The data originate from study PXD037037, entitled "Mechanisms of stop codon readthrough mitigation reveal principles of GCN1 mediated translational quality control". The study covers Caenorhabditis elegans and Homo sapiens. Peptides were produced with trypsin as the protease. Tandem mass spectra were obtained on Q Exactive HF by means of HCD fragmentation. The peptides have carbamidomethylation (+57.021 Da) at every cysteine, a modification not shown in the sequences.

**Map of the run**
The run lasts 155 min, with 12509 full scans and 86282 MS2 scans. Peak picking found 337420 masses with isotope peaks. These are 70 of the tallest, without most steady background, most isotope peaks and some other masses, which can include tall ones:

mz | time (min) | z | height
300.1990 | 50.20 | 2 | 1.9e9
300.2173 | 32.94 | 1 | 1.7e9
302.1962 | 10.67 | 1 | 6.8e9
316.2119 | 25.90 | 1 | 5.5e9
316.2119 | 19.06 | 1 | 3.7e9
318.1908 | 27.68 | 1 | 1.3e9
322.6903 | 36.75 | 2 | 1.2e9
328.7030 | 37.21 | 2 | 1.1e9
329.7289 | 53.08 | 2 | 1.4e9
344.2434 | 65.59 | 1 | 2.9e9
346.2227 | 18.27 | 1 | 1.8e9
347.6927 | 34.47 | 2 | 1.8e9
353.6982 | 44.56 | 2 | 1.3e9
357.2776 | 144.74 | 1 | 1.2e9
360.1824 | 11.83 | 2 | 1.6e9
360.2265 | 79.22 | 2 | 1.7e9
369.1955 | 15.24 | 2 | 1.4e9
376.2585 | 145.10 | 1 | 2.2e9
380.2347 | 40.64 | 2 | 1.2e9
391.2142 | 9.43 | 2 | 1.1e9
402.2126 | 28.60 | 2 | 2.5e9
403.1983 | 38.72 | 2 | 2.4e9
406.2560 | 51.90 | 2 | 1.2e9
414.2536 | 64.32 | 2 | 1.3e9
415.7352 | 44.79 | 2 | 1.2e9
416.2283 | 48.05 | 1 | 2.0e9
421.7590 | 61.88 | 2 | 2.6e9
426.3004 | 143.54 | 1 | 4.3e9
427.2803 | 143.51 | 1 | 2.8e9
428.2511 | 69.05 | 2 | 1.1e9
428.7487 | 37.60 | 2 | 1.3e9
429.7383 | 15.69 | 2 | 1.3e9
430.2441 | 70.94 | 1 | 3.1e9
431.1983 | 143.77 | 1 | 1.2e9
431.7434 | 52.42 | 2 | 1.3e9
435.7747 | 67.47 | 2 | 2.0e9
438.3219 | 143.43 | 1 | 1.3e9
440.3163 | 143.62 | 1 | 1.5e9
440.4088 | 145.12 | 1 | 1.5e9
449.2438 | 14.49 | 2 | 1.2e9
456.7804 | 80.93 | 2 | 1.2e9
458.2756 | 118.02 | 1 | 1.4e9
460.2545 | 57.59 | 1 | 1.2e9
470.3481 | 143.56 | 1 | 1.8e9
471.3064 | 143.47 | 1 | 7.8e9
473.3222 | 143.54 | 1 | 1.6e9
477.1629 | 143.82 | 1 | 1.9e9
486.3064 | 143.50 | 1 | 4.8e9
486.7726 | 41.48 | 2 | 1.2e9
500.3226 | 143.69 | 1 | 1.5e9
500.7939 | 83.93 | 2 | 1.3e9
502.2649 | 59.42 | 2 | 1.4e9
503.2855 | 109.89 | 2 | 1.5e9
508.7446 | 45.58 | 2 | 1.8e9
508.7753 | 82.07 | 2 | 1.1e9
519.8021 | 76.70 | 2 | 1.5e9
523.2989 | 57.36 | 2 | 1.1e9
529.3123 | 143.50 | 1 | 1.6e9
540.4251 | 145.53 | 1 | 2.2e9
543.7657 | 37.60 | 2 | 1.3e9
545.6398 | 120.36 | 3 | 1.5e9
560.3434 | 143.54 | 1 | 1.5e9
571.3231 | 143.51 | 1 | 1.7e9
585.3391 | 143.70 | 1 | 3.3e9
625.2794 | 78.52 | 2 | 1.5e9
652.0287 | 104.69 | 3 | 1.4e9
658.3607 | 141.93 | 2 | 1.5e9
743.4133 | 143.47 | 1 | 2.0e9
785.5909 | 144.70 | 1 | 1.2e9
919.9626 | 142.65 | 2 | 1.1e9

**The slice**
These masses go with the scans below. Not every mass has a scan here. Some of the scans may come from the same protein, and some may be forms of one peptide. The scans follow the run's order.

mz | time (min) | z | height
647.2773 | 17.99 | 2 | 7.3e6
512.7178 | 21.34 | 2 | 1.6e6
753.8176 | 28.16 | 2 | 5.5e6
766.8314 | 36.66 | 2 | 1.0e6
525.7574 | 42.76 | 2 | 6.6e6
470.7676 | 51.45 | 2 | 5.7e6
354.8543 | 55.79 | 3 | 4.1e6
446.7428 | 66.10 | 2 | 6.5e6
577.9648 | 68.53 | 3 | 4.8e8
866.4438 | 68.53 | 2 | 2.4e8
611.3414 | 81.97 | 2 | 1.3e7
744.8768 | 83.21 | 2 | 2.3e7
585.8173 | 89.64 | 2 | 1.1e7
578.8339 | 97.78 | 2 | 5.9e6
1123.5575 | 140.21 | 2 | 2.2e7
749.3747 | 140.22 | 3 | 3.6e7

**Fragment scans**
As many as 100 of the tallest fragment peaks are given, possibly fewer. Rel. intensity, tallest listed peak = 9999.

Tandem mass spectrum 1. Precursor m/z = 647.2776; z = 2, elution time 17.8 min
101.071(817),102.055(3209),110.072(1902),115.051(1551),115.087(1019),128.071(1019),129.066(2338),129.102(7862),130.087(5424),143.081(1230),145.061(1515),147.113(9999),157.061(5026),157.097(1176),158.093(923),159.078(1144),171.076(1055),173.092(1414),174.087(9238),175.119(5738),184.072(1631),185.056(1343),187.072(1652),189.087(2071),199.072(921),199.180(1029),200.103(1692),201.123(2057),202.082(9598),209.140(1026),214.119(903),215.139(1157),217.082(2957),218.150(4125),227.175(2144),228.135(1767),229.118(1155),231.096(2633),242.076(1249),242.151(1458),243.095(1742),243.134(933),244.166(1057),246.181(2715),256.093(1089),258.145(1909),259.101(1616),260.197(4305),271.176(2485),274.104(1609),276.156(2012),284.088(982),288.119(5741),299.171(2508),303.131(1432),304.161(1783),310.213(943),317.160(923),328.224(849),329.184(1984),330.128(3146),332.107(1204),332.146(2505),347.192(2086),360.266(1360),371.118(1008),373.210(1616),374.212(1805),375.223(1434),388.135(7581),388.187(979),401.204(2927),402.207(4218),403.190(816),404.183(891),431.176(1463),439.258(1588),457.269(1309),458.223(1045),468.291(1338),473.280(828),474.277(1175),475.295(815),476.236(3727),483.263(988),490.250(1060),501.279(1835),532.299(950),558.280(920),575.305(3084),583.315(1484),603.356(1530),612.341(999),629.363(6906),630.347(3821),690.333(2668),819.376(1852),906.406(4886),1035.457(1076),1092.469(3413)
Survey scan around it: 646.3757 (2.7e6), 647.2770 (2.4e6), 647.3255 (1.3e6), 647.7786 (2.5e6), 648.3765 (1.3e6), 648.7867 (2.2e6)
Peak annotations: 147.113 -> y1, 218.150 -> y2, 347.192 -> y3, 476.236 -> y4, 575.305 -> y5, 690.333 -> y6, 819.376 -> y7, 906.406 -> y8, 1035.457 -> y9, 1092.469 -> y10, 202.082 -> b2, 259.101 -> b3, 129.102 -> y1-H2O, 130.087 -> y1-NH3, 201.123 -> y2-NH3, 329.184 -> y3-H2O, 458.223 -> y4-H2O, 558.280 -> y5-NH3, 184.072 -> b2-H2O, 185.056 -> b2-NH3, 242.076 -> b3-NH3, 371.118 -> b4-NH3, 174.087 -> a2, 256.093 -> internal SGE-H2O, 274.104 -> internal SGE, 330.128 -> internal EEA, 332.107 -> internal SED, 431.176 -> internal SEDV, 102.055 -> immonium E
Rank 1: NSGESEDVEEAK
Confidence in the match: firm, 99%

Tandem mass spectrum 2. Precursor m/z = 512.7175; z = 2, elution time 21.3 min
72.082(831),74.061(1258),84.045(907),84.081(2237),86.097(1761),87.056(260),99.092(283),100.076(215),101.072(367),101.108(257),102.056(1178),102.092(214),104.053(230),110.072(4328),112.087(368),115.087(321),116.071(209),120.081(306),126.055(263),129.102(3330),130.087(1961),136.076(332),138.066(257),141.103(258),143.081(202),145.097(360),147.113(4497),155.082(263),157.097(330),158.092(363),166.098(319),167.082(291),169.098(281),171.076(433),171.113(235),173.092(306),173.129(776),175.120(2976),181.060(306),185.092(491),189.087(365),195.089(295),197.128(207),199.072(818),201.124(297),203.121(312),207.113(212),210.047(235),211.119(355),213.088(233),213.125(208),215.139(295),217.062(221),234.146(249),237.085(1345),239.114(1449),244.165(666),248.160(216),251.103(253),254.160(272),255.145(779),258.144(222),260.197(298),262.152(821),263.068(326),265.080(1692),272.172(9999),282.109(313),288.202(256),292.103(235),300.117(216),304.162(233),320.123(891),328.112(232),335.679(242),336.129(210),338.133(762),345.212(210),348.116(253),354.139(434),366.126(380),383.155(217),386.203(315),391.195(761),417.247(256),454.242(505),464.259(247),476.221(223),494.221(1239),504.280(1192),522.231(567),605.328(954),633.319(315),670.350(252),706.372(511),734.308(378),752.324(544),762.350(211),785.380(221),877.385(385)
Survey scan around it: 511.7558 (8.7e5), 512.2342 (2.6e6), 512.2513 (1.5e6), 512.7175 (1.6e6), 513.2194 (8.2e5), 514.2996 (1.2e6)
Peak annotations: 175.120 -> y1, 304.162 -> y2, 417.247 -> y3, 504.280 -> y4, 633.319 -> y5, 762.350 -> y6, 877.385 -> y7, 263.068 -> b2, 158.092 -> y1-NH3, 199.072 -> b2-CH4SO, 328.112 -> b3-CH4SO, 84.045 -> immonium E-H2O, 86.097 -> immonium L/I, 102.056 -> immonium E, 104.053 -> immonium M, 112.087 -> immonium R-NH3
Rank 1: M(ox)DEESIER
Confidence in the match: good, 90%
Probably mixed in: HTDSVPDPR, 2+, precursor 512.25. Ions: 239.114 -> b2, 272.172 -> y2, 354.139 -> b3, 670.350 -> y6, 752.324 -> b7, 785.380 -> y7

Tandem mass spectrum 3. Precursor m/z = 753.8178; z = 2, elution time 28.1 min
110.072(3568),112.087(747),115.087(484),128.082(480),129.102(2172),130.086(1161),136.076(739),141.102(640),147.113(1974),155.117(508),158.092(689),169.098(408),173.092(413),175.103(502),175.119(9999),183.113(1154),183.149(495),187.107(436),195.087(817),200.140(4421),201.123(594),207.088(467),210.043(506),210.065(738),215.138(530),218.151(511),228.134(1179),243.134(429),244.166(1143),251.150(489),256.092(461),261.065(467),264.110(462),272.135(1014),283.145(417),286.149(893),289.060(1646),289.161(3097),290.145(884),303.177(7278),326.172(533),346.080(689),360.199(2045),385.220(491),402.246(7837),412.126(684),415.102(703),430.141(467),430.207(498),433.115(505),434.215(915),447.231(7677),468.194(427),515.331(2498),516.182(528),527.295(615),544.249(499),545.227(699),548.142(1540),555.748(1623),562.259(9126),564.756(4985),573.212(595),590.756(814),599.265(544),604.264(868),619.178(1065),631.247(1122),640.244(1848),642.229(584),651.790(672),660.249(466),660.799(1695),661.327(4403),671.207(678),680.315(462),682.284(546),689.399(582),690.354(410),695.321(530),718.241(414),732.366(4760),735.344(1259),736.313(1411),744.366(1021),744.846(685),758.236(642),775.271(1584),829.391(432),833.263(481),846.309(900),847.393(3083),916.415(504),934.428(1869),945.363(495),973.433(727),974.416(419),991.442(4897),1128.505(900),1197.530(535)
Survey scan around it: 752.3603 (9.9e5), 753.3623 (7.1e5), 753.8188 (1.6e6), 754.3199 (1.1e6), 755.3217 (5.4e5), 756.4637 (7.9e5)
Peak annotations: nothing assigned
Rank 1: unidentified

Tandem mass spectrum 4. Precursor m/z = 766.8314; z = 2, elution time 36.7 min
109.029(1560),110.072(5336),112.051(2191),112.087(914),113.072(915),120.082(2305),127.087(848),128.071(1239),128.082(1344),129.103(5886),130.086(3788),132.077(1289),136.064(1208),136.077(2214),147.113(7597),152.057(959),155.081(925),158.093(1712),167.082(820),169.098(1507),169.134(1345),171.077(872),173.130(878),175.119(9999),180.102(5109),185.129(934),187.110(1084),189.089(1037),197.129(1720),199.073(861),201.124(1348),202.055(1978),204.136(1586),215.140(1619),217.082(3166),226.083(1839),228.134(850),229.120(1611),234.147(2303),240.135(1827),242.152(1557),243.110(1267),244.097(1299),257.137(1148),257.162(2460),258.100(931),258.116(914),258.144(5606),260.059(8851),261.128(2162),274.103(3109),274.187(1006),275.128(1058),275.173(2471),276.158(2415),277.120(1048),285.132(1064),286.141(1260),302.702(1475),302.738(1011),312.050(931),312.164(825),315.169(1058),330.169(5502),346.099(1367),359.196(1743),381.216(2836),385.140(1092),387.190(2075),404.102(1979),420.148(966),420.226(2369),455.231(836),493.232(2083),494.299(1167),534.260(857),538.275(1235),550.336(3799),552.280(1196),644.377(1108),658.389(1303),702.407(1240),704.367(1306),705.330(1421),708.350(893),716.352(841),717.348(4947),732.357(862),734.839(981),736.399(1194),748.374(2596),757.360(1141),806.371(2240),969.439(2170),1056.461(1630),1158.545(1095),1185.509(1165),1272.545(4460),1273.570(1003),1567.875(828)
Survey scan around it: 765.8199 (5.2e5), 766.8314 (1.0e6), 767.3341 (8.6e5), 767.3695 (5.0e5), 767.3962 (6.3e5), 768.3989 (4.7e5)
Peak annotations: 175.119 -> y1, 705.330 -> y6, 806.371 -> y7, 969.439 -> y8, 1056.461 -> y9, 1185.509 -> y10, 1272.545 -> y11, 261.128 -> b2, 158.093 -> y1-NH3, 197.129 -> b2-CH4SO, 734.839 -> p-CH4SO 2+, 112.087 -> immonium R-NH3, 136.077 -> immonium Y
Rank 1: LM(ox)SESYTSEENAR
Confidence in the match: good, 90%

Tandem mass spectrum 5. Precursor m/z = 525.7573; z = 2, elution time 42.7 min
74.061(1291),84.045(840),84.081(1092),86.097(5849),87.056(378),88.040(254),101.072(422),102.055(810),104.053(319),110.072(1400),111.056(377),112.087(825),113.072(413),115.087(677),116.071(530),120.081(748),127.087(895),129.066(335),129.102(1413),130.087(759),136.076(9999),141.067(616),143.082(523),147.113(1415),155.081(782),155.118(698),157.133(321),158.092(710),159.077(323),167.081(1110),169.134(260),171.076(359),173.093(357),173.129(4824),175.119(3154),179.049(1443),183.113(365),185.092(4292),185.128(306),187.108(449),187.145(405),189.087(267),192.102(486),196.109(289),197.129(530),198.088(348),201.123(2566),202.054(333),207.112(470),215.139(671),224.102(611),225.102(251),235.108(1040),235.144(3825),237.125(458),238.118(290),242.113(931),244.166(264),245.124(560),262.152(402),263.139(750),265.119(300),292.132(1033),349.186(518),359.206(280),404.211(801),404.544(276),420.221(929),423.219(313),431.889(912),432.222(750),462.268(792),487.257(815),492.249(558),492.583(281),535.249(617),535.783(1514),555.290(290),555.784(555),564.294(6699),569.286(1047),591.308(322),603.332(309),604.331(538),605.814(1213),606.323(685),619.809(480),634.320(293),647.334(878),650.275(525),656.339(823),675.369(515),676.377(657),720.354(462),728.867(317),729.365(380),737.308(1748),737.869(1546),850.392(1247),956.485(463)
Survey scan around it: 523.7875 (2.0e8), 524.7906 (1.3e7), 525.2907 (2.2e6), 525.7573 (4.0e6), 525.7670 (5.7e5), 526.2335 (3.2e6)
Peak annotations: 175.119 -> y1, 262.152 -> y2, 420.221 -> y4, 535.249 -> y5, 650.275 -> y6, 737.308 -> y7, 850.392 -> y8, 201.123 -> b2, 158.092 -> y1-NH3, 245.124 -> y2-NH3, 183.113 -> b2-H2O, 173.129 -> a2, 86.097 -> immonium L/I, 88.040 -> immonium D, 112.087 -> immonium R-NH3
Rank 1: SLLSDDSASR
Confidence in the match: firm, 99%

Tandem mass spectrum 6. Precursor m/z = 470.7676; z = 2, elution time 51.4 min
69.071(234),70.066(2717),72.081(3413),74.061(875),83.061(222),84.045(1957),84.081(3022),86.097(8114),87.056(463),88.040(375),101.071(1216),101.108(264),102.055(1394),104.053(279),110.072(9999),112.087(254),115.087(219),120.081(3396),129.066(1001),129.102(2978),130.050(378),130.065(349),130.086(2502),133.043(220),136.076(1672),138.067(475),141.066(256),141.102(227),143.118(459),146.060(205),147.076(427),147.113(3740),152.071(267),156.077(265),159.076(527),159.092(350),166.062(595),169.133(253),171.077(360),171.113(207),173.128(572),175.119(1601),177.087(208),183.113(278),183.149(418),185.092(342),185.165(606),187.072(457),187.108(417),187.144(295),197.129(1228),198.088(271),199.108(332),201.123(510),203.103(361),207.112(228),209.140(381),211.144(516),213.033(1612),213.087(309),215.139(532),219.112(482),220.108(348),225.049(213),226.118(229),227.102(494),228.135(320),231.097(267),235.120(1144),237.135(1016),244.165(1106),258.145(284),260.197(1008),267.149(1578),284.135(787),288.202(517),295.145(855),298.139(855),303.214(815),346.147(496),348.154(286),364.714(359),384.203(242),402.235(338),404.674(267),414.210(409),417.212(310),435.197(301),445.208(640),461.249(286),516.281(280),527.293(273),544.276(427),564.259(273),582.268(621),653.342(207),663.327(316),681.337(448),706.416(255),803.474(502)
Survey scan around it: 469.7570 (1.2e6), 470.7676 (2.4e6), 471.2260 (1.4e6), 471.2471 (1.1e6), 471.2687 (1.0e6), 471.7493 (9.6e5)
Peak annotations: 147.113 -> y1, 260.197 -> y2, 706.416 -> y6, 803.474 -> y7, 402.235 -> y7 2+, 235.120 -> b2, 435.197 -> b4, 582.268 -> b5, 681.337 -> b6, 129.102 -> y1-H2O, 130.086 -> y1-NH3, 346.147 -> b3-H2O, 564.259 -> b5-H2O, 663.327 -> b6-H2O, 653.342 -> a6, 199.108 -> internal PE-CO, 219.112 -> internal AF, 227.102 -> internal PE, 298.139 -> internal PEA, 348.154 -> internal EAF, 445.208 -> internal PEAF, 544.276 -> internal PEAFV, 70.066 -> immonium P, 72.081 -> immonium V, 84.045 -> immonium E-H2O, 84.081 -> immonium K-NH3, 86.097 -> immonium L/I, 101.108 -> immonium K, 102.055 -> immonium E, 110.072 -> immonium H, 120.081 -> immonium F
Rank 1: HPEAFVLK
Confidence in the match: firm, 98%

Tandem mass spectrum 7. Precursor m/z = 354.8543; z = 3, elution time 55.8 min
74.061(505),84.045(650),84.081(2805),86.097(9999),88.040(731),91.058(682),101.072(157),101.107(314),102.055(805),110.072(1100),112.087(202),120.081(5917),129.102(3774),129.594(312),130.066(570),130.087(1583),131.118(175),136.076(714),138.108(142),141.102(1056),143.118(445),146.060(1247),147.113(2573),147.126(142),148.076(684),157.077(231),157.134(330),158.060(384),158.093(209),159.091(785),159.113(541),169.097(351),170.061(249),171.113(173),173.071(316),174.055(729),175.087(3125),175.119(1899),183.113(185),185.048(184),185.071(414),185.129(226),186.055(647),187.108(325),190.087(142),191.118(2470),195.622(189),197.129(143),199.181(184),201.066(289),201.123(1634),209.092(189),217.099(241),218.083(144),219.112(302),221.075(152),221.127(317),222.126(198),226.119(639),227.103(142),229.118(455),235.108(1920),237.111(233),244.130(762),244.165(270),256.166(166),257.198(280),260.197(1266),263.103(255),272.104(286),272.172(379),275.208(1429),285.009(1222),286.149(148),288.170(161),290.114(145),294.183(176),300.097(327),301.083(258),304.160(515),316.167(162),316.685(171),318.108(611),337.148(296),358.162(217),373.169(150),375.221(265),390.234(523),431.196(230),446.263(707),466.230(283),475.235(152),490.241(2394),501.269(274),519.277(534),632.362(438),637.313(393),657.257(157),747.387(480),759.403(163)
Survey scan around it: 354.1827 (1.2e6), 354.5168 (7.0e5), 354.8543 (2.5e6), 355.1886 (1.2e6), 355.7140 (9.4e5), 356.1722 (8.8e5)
Peak annotations: 147.113 -> y1, 74.061 -> y1 2+, 275.208 -> y2, 138.108 -> y2 2+, 390.234 -> y3, 195.622 -> y3 2+, 519.277 -> y4, 632.362 -> y5, 316.685 -> y5 2+, 747.387 -> y6, 475.235 -> y7 2+, 316.167 -> b2, 431.196 -> b3, 129.102 -> y1-H2O, 130.087 -> y1-NH3, 257.198 -> y2-H2O, 129.594 -> y2-NH3 2+, 187.108 -> y3-NH3 2+, 501.269 -> y4-H2O, 466.230 -> y7-H2O 2+, 288.170 -> a2, 358.162 -> internal DLE, 373.169 -> internal EDK, 84.045 -> immonium E-H2O, 84.081 -> immonium K-NH3, 86.097 -> immonium L/I, 88.040 -> immonium D, 101.107 -> immonium K, 102.055 -> immonium E, 159.091 -> immonium W
Rank 1: IW(ox)DLEDKK
Confidence in the match: fair, 75%
Other contenders: LW(ox)DLEDKK (speculative, 10%)
I/L variants: identical fragment masses.

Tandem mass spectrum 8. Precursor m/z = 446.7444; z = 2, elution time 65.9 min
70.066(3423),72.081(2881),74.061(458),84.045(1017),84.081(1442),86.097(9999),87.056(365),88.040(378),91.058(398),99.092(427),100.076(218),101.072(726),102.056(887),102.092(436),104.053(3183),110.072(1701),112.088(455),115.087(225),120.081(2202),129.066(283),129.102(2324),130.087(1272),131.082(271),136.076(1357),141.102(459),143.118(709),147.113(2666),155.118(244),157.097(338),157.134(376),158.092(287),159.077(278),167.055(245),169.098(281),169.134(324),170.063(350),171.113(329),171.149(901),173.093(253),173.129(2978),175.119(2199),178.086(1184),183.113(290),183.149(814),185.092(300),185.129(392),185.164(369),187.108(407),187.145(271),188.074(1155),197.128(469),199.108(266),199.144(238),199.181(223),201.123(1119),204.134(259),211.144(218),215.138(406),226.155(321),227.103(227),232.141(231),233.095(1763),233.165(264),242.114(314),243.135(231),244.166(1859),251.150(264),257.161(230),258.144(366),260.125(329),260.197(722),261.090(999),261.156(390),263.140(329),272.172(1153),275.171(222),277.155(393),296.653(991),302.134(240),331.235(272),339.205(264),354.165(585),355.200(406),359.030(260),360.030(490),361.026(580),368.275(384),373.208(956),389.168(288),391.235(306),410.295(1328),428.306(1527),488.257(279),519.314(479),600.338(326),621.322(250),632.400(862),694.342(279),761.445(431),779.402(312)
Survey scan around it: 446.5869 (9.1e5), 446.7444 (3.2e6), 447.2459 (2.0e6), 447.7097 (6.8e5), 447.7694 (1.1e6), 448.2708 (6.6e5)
Peak annotations: 147.113 -> y1, 260.197 -> y2, 331.235 -> y3, 519.314 -> y5, 632.400 -> y6, 761.445 -> y7, 261.090 -> b2, 129.102 -> y1-H2O, 130.087 -> y1-NH3, 233.095 -> a2, 242.114 -> internal STA-H2O, 260.125 -> internal STA, 373.208 -> internal LSTA, 74.061 -> immonium T, 84.045 -> immonium E-H2O, 84.081 -> immonium K-NH3, 86.097 -> immonium L/I, 102.056 -> immonium E, 104.053 -> immonium M
Rank 1: MELSTAIK
Confidence in the match: firm, 98%

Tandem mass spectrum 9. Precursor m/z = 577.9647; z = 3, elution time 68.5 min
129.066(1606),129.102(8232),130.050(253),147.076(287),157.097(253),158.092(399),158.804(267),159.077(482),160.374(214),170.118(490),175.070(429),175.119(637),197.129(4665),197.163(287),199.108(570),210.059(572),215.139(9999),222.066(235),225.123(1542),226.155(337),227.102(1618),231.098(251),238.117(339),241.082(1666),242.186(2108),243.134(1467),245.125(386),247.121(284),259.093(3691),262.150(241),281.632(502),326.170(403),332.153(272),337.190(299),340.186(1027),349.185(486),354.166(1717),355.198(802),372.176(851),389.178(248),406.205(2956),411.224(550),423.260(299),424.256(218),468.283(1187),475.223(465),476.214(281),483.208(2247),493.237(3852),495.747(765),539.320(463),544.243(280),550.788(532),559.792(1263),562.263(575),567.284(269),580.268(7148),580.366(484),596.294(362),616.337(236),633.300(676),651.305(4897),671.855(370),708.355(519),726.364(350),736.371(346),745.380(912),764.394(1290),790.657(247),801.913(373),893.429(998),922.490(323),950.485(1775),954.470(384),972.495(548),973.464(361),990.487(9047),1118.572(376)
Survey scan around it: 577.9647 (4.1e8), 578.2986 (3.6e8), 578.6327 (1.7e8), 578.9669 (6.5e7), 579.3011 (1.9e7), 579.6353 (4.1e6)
Peak annotations: 175.119 -> y1, 262.150 -> y2, 349.185 -> y3, 406.205 -> y4, 493.237 -> y5, 247.121 -> y5 2+, 580.268 -> y6, 651.305 -> y7, 764.394 -> y8, 893.429 -> y9, 990.487 -> y10, 495.747 -> y10 2+, 1118.572 -> y11, 559.792 -> y11 2+, 616.337 -> y12 2+, 745.380 -> y14 2+, 801.913 -> y15 2+, 243.134 -> b2, 372.176 -> b3, 158.092 -> y1-NH3, 245.125 -> y2-NH3, 332.153 -> y3-NH3, 389.178 -> y4-NH3, 475.223 -> y5-H2O, 476.214 -> y5-NH3, 238.117 -> y5-H2O 2+, 562.263 -> y6-H2O, 281.632 -> y6-H2O 2+, 633.300 -> y7-H2O, 973.464 -> y10-NH3, 550.788 -> y11-H2O 2+, 671.855 -> y13-H2O 2+, 736.371 -> y14-H2O 2+, 225.123 -> b2-H2O, 354.166 -> b3-H2O, 483.208 -> b4-H2O, 596.294 -> b5-H2O, 411.224 -> b7-H2O 2+, 950.485 -> b8-H2O, 215.139 -> a2, 147.076 -> internal SS-CO, 159.077 -> internal AS, 175.070 -> internal SS, 199.108 -> internal PE-CO, 226.155 -> internal KP, 227.102 -> internal PE, 231.098 -> internal EE-CO, 241.082 -> internal EE-H2O, 242.186 -> internal LK, 259.093 -> internal EE, 337.190 -> internal KPE-H2O, 340.186 -> internal PEI, 355.198 -> internal KPE, 468.283 -> internal ELKP
Rank 1: EIEELKPEIASSGSSR
Confidence in the match: firm, 99%

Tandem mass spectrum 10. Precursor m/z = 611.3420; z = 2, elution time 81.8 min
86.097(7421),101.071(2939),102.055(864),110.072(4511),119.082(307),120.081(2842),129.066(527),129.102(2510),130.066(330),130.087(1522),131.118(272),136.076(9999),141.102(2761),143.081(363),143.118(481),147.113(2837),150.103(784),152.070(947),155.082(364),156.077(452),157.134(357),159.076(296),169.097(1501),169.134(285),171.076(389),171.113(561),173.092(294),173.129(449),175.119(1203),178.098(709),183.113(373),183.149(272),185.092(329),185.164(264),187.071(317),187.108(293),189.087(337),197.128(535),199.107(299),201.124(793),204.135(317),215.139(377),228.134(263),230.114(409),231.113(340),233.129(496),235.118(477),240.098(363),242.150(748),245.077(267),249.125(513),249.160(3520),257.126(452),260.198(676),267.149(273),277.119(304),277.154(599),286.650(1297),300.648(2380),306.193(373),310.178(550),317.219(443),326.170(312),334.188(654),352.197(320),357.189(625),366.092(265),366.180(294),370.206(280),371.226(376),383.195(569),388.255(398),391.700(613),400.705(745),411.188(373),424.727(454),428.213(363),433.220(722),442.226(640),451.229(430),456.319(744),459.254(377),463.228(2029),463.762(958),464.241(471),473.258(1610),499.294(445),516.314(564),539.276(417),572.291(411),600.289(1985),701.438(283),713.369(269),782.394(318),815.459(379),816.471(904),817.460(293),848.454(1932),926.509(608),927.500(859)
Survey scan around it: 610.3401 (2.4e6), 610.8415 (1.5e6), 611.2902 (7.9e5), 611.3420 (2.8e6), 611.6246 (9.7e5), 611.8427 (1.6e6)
Peak annotations: nothing assigned
Rank 1: no reliable match

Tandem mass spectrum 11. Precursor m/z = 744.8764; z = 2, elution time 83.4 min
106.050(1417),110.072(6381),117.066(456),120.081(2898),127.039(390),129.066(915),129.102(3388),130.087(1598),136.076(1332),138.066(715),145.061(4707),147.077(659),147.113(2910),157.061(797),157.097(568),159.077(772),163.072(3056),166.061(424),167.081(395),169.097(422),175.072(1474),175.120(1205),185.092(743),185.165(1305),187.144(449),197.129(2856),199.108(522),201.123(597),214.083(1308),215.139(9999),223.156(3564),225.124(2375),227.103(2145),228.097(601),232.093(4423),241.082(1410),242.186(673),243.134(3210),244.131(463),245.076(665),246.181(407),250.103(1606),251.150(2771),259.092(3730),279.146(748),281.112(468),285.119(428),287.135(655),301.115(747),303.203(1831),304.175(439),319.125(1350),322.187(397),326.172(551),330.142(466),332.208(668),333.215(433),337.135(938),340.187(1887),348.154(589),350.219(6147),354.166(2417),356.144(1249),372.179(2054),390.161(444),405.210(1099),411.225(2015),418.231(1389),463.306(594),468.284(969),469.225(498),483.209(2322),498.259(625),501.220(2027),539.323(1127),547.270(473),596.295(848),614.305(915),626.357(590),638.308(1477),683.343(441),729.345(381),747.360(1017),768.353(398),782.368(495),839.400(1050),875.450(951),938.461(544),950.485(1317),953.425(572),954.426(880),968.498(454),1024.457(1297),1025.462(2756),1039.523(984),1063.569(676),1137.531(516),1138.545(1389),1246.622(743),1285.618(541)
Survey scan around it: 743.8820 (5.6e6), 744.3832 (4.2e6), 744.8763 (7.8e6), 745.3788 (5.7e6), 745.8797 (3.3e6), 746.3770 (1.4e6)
Relative to scan 9, this peptide measures about 243.13 Da lighter. The peaks in common include scan 9's b2 and b3. Moved by the same mass: scan 9's y3 to 106.050 (y1 here), y4 to 163.072 (y2 here), y5 to 250.103 (y3 here), y6 to 337.135 (y4 here), y10 to 747.360 (y8 here).
Peak annotations: 106.050 -> y1, 163.072 -> y2, 250.103 -> y3, 337.135 -> y4, 747.360 -> y8, 875.450 -> y9, 1246.622 -> y12, 243.134 -> b2, 372.179 -> b3, 501.220 -> b4, 614.305 -> b5, 968.498 -> b8, 145.061 -> y2-H2O, 232.093 -> y3-H2O, 319.125 -> y4-H2O, 390.161 -> y5-H2O, 729.345 -> y8-H2O, 225.124 -> b2-H2O, 354.166 -> b3-H2O, 483.209 -> b4-H2O, 596.295 -> b5-H2O, 411.225 -> b7-H2O 2+, 950.485 -> b8-H2O, 1063.569 -> b9-H2O, 683.343 -> b13-H2O 2+, 215.139 -> a2, 340.187 -> internal PEI, 468.284 -> internal ELKP, 498.259 -> internal PEIAS
Rank 1: EIEELKPEIASSGS
Confidence in the match: firm, 99%

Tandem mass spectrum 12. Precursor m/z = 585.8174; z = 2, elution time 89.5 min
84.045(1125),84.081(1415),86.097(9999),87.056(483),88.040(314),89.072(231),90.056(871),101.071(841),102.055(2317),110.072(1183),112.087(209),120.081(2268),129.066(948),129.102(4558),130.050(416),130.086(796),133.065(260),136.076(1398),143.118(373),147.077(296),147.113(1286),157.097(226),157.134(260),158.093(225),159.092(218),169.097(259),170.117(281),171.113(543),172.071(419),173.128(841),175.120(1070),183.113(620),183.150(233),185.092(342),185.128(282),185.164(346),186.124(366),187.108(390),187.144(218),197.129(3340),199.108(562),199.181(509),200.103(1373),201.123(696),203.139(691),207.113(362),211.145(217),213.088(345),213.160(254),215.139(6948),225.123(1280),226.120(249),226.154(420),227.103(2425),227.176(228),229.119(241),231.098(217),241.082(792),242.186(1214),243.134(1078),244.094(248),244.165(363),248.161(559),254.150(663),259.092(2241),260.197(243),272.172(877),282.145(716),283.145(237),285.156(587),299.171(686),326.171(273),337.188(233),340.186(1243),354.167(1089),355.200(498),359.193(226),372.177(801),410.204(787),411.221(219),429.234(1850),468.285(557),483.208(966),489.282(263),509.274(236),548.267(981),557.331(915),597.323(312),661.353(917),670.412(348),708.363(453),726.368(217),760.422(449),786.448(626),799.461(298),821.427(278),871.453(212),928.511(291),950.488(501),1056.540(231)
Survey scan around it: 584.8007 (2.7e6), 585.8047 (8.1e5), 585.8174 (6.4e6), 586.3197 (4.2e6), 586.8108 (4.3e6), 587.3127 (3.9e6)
Relative to scan 11, the neutral mass is about 318.12 Da lighter. Shared peaks include that scan's b2 and b3. Moved by the same mass: scan 11's y8 to 429.234 (y4 here), y9 to 557.331 (y5 here), y12 to 928.511 (y8 here).
Peak annotations: 90.056 -> y1, 203.139 -> y2, 429.234 -> y4, 557.331 -> y5, 670.412 -> y6, 799.461 -> y7, 928.511 -> y8, 243.134 -> b2, 372.177 -> b3, 185.128 -> y2-H2O, 411.221 -> y4-H2O, 225.123 -> b2-H2O, 354.167 -> b3-H2O, 483.208 -> b4-H2O, 950.488 -> b8-H2O, 102.055 -> a1, 215.139 -> a2, 337.188 -> internal KPE-H2O, 340.186 -> internal PEI, 355.200 -> internal KPE, 468.285 -> internal ELKP, 84.045 -> immonium E-H2O, 84.081 -> immonium K-NH3, 86.097 -> immonium L/I
Rank 1: EIEELKPEIA
Confidence in the match: firm, 99%

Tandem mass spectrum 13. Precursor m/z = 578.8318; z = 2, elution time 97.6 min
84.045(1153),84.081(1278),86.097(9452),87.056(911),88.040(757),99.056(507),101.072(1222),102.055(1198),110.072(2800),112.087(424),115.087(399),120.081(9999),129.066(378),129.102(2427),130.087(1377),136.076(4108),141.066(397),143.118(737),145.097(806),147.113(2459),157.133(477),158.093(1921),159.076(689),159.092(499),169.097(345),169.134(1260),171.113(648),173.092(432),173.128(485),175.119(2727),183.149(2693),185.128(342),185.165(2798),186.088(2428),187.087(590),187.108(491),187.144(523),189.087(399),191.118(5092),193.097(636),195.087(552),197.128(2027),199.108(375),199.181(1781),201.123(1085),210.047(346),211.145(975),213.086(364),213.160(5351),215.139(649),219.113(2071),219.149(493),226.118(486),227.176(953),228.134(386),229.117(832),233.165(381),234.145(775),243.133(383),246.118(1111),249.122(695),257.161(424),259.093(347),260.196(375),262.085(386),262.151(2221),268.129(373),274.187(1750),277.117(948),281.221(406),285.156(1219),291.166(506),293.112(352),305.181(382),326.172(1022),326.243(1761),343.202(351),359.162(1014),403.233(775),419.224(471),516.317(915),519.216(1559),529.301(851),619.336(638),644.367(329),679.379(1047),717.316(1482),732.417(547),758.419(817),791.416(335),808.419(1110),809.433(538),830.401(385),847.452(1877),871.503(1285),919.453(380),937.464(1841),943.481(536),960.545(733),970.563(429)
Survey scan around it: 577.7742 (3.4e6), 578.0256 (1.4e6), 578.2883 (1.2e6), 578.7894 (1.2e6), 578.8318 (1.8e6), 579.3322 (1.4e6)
Peak annotations: 147.113 -> y1, 234.145 -> y2, 305.181 -> y3, 419.224 -> y4, 619.336 -> y6, 732.417 -> y7, 847.452 -> y8, 960.545 -> y9, 529.301 -> y10 2+, 197.128 -> b2, 129.102 -> y1-H2O, 130.087 -> y1-NH3, 169.134 -> a2, 84.081 -> immonium K-NH3, 86.097 -> immonium L/I, 87.056 -> immonium N, 88.040 -> immonium D
Rank 1: VPIDISLNASK
Confidence in the match: firm, 99%

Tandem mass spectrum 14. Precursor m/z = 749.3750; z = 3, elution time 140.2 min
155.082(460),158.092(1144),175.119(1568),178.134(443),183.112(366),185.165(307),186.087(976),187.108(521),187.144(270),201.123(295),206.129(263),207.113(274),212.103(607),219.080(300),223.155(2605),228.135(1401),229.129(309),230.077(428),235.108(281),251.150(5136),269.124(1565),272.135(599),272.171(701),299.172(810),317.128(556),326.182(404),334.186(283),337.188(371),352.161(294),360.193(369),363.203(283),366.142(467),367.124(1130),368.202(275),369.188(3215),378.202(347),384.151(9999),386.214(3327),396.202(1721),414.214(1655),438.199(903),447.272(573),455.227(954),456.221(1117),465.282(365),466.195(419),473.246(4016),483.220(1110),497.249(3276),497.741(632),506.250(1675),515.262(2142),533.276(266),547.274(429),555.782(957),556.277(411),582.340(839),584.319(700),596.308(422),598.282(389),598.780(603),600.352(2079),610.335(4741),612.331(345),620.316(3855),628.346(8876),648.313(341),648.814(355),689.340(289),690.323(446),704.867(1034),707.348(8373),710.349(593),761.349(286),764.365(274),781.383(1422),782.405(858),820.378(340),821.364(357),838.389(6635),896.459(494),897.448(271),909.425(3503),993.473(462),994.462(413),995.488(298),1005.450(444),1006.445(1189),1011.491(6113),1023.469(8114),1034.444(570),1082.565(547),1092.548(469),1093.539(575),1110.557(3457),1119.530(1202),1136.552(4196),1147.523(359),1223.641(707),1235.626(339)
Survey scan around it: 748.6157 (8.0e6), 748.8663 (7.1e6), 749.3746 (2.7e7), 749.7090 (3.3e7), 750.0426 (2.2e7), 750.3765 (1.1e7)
Peak annotations: 175.119 -> y1, 386.214 -> y3, 473.246 -> y4, 620.316 -> y5, 707.348 -> y6, 838.389 -> y7, 909.425 -> y8, 1023.469 -> y9, 1136.552 -> y10, 1235.626 -> y11, 251.150 -> b2, 414.214 -> b3, 515.262 -> b4, 628.346 -> b5, 363.203 -> b6 2+, 896.459 -> b8, 1011.491 -> b9, 506.250 -> b9 2+, 1110.557 -> b10, 555.782 -> b10 2+, 1223.641 -> b11, 612.331 -> b11 2+, 704.867 -> b13 2+, 158.092 -> y1-NH3, 272.135 -> y2-NH3, 368.202 -> y3-H2O, 369.188 -> y3-NH3, 456.221 -> y4-NH3, 689.340 -> y6-H2O, 690.323 -> y6-NH3, 820.378 -> y7-H2O, 821.364 -> y7-NH3, 1005.450 -> y9-H2O, 1006.445 -> y9-NH3, 1119.530 -> y10-NH3, 396.202 -> b3-H2O, 497.249 -> b4-H2O, 610.335 -> b5-H2O, 993.473 -> b9-H2O, 994.462 -> b9-NH3, 1092.548 -> b10-H2O, 1093.539 -> b10-NH3, 547.274 -> b10-NH3 2+, 223.155 -> a2, 600.352 -> a5, 1082.565 -> a10, 155.082 -> internal PG, 186.087 -> internal NA, 207.113 -> internal SF-CO, 212.103 -> internal PN, 219.080 -> internal MS, 228.135 -> internal IN, 230.077 -> internal ND, 235.108 -> internal SF, 269.124 -> internal PGN, 299.172 -> internal INA, 317.128 -> internal NAM, 360.193 -> internal LYT-H2O, 378.202 -> internal LYT, 384.151 -> internal PGND, 483.220 -> internal PGNDV, 596.308 -> internal PGNDVI
Rank 1: HLYTLPGNDVINAMSFSPNR
Confidence in the match: firm, 99%

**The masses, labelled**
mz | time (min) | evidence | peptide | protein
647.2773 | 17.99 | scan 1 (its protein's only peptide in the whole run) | NSGESEDVEEAK | Vacuolar ATPase assembly protein VMA22 (O01314) (rests on one peptide)
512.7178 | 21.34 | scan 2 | M(ox)DEESIER | Nuclear export mediator factor NEMF (Q9BKR5)
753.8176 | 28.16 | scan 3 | no label | -
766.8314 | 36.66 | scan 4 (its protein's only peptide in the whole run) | LM(ox)SESYTSEENAR | evl-14 (rests on one peptide)
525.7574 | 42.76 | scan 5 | SLLSDDSASR | Nuclear export mediator factor NEMF (Q9BKR5)
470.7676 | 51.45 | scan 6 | HPEAFVLK | gss-1
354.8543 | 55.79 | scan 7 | IW(ox)DLEDKK (I or L uncertain) | rack-1 (or a close relative)
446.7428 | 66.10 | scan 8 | MELSTAIK | gss-1
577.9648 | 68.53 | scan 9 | EIEELKPEIASSGSSR | rack-1
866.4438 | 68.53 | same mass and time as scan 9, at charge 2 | EIEELKPEIASSGSSR | rack-1
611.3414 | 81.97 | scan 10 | no label | -
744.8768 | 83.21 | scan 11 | EIEELKPEIASSGS | rack-1
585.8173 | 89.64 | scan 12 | EIEELKPEIA | rack-1
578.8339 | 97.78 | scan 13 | VPIDISLNASK | Nuclear export mediator factor NEMF (Q9BKR5)
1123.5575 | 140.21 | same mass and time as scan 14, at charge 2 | HLYTLPGNDVINAMSFSPNR | rack-1
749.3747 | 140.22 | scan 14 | HLYTLPGNDVINAMSFSPNR | rack-1

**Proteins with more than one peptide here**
- Scans 2, 5 and 13: 3 peptides of Nuclear export mediator factor NEMF (CELE_Y82E9BR.18, Q9BKR5). These scans cover residues 425-435, 624-631 and 896-905 of its 921 residues.
- Scans 6 and 8: 2 peptides of Glutathione synthetase (gss-1, Q21549). These scans cover residues 301-308 and 372-379 of its 490 residues.
- Scans 7, 9, 11, 12 and 14: 5 peptides of Small ribosomal subunit protein RACK1 (rack-1, Q21215). These scans cover residues 232-251 and 264-287 of its 325 residues. 1 of the peptides could also come from a close relative.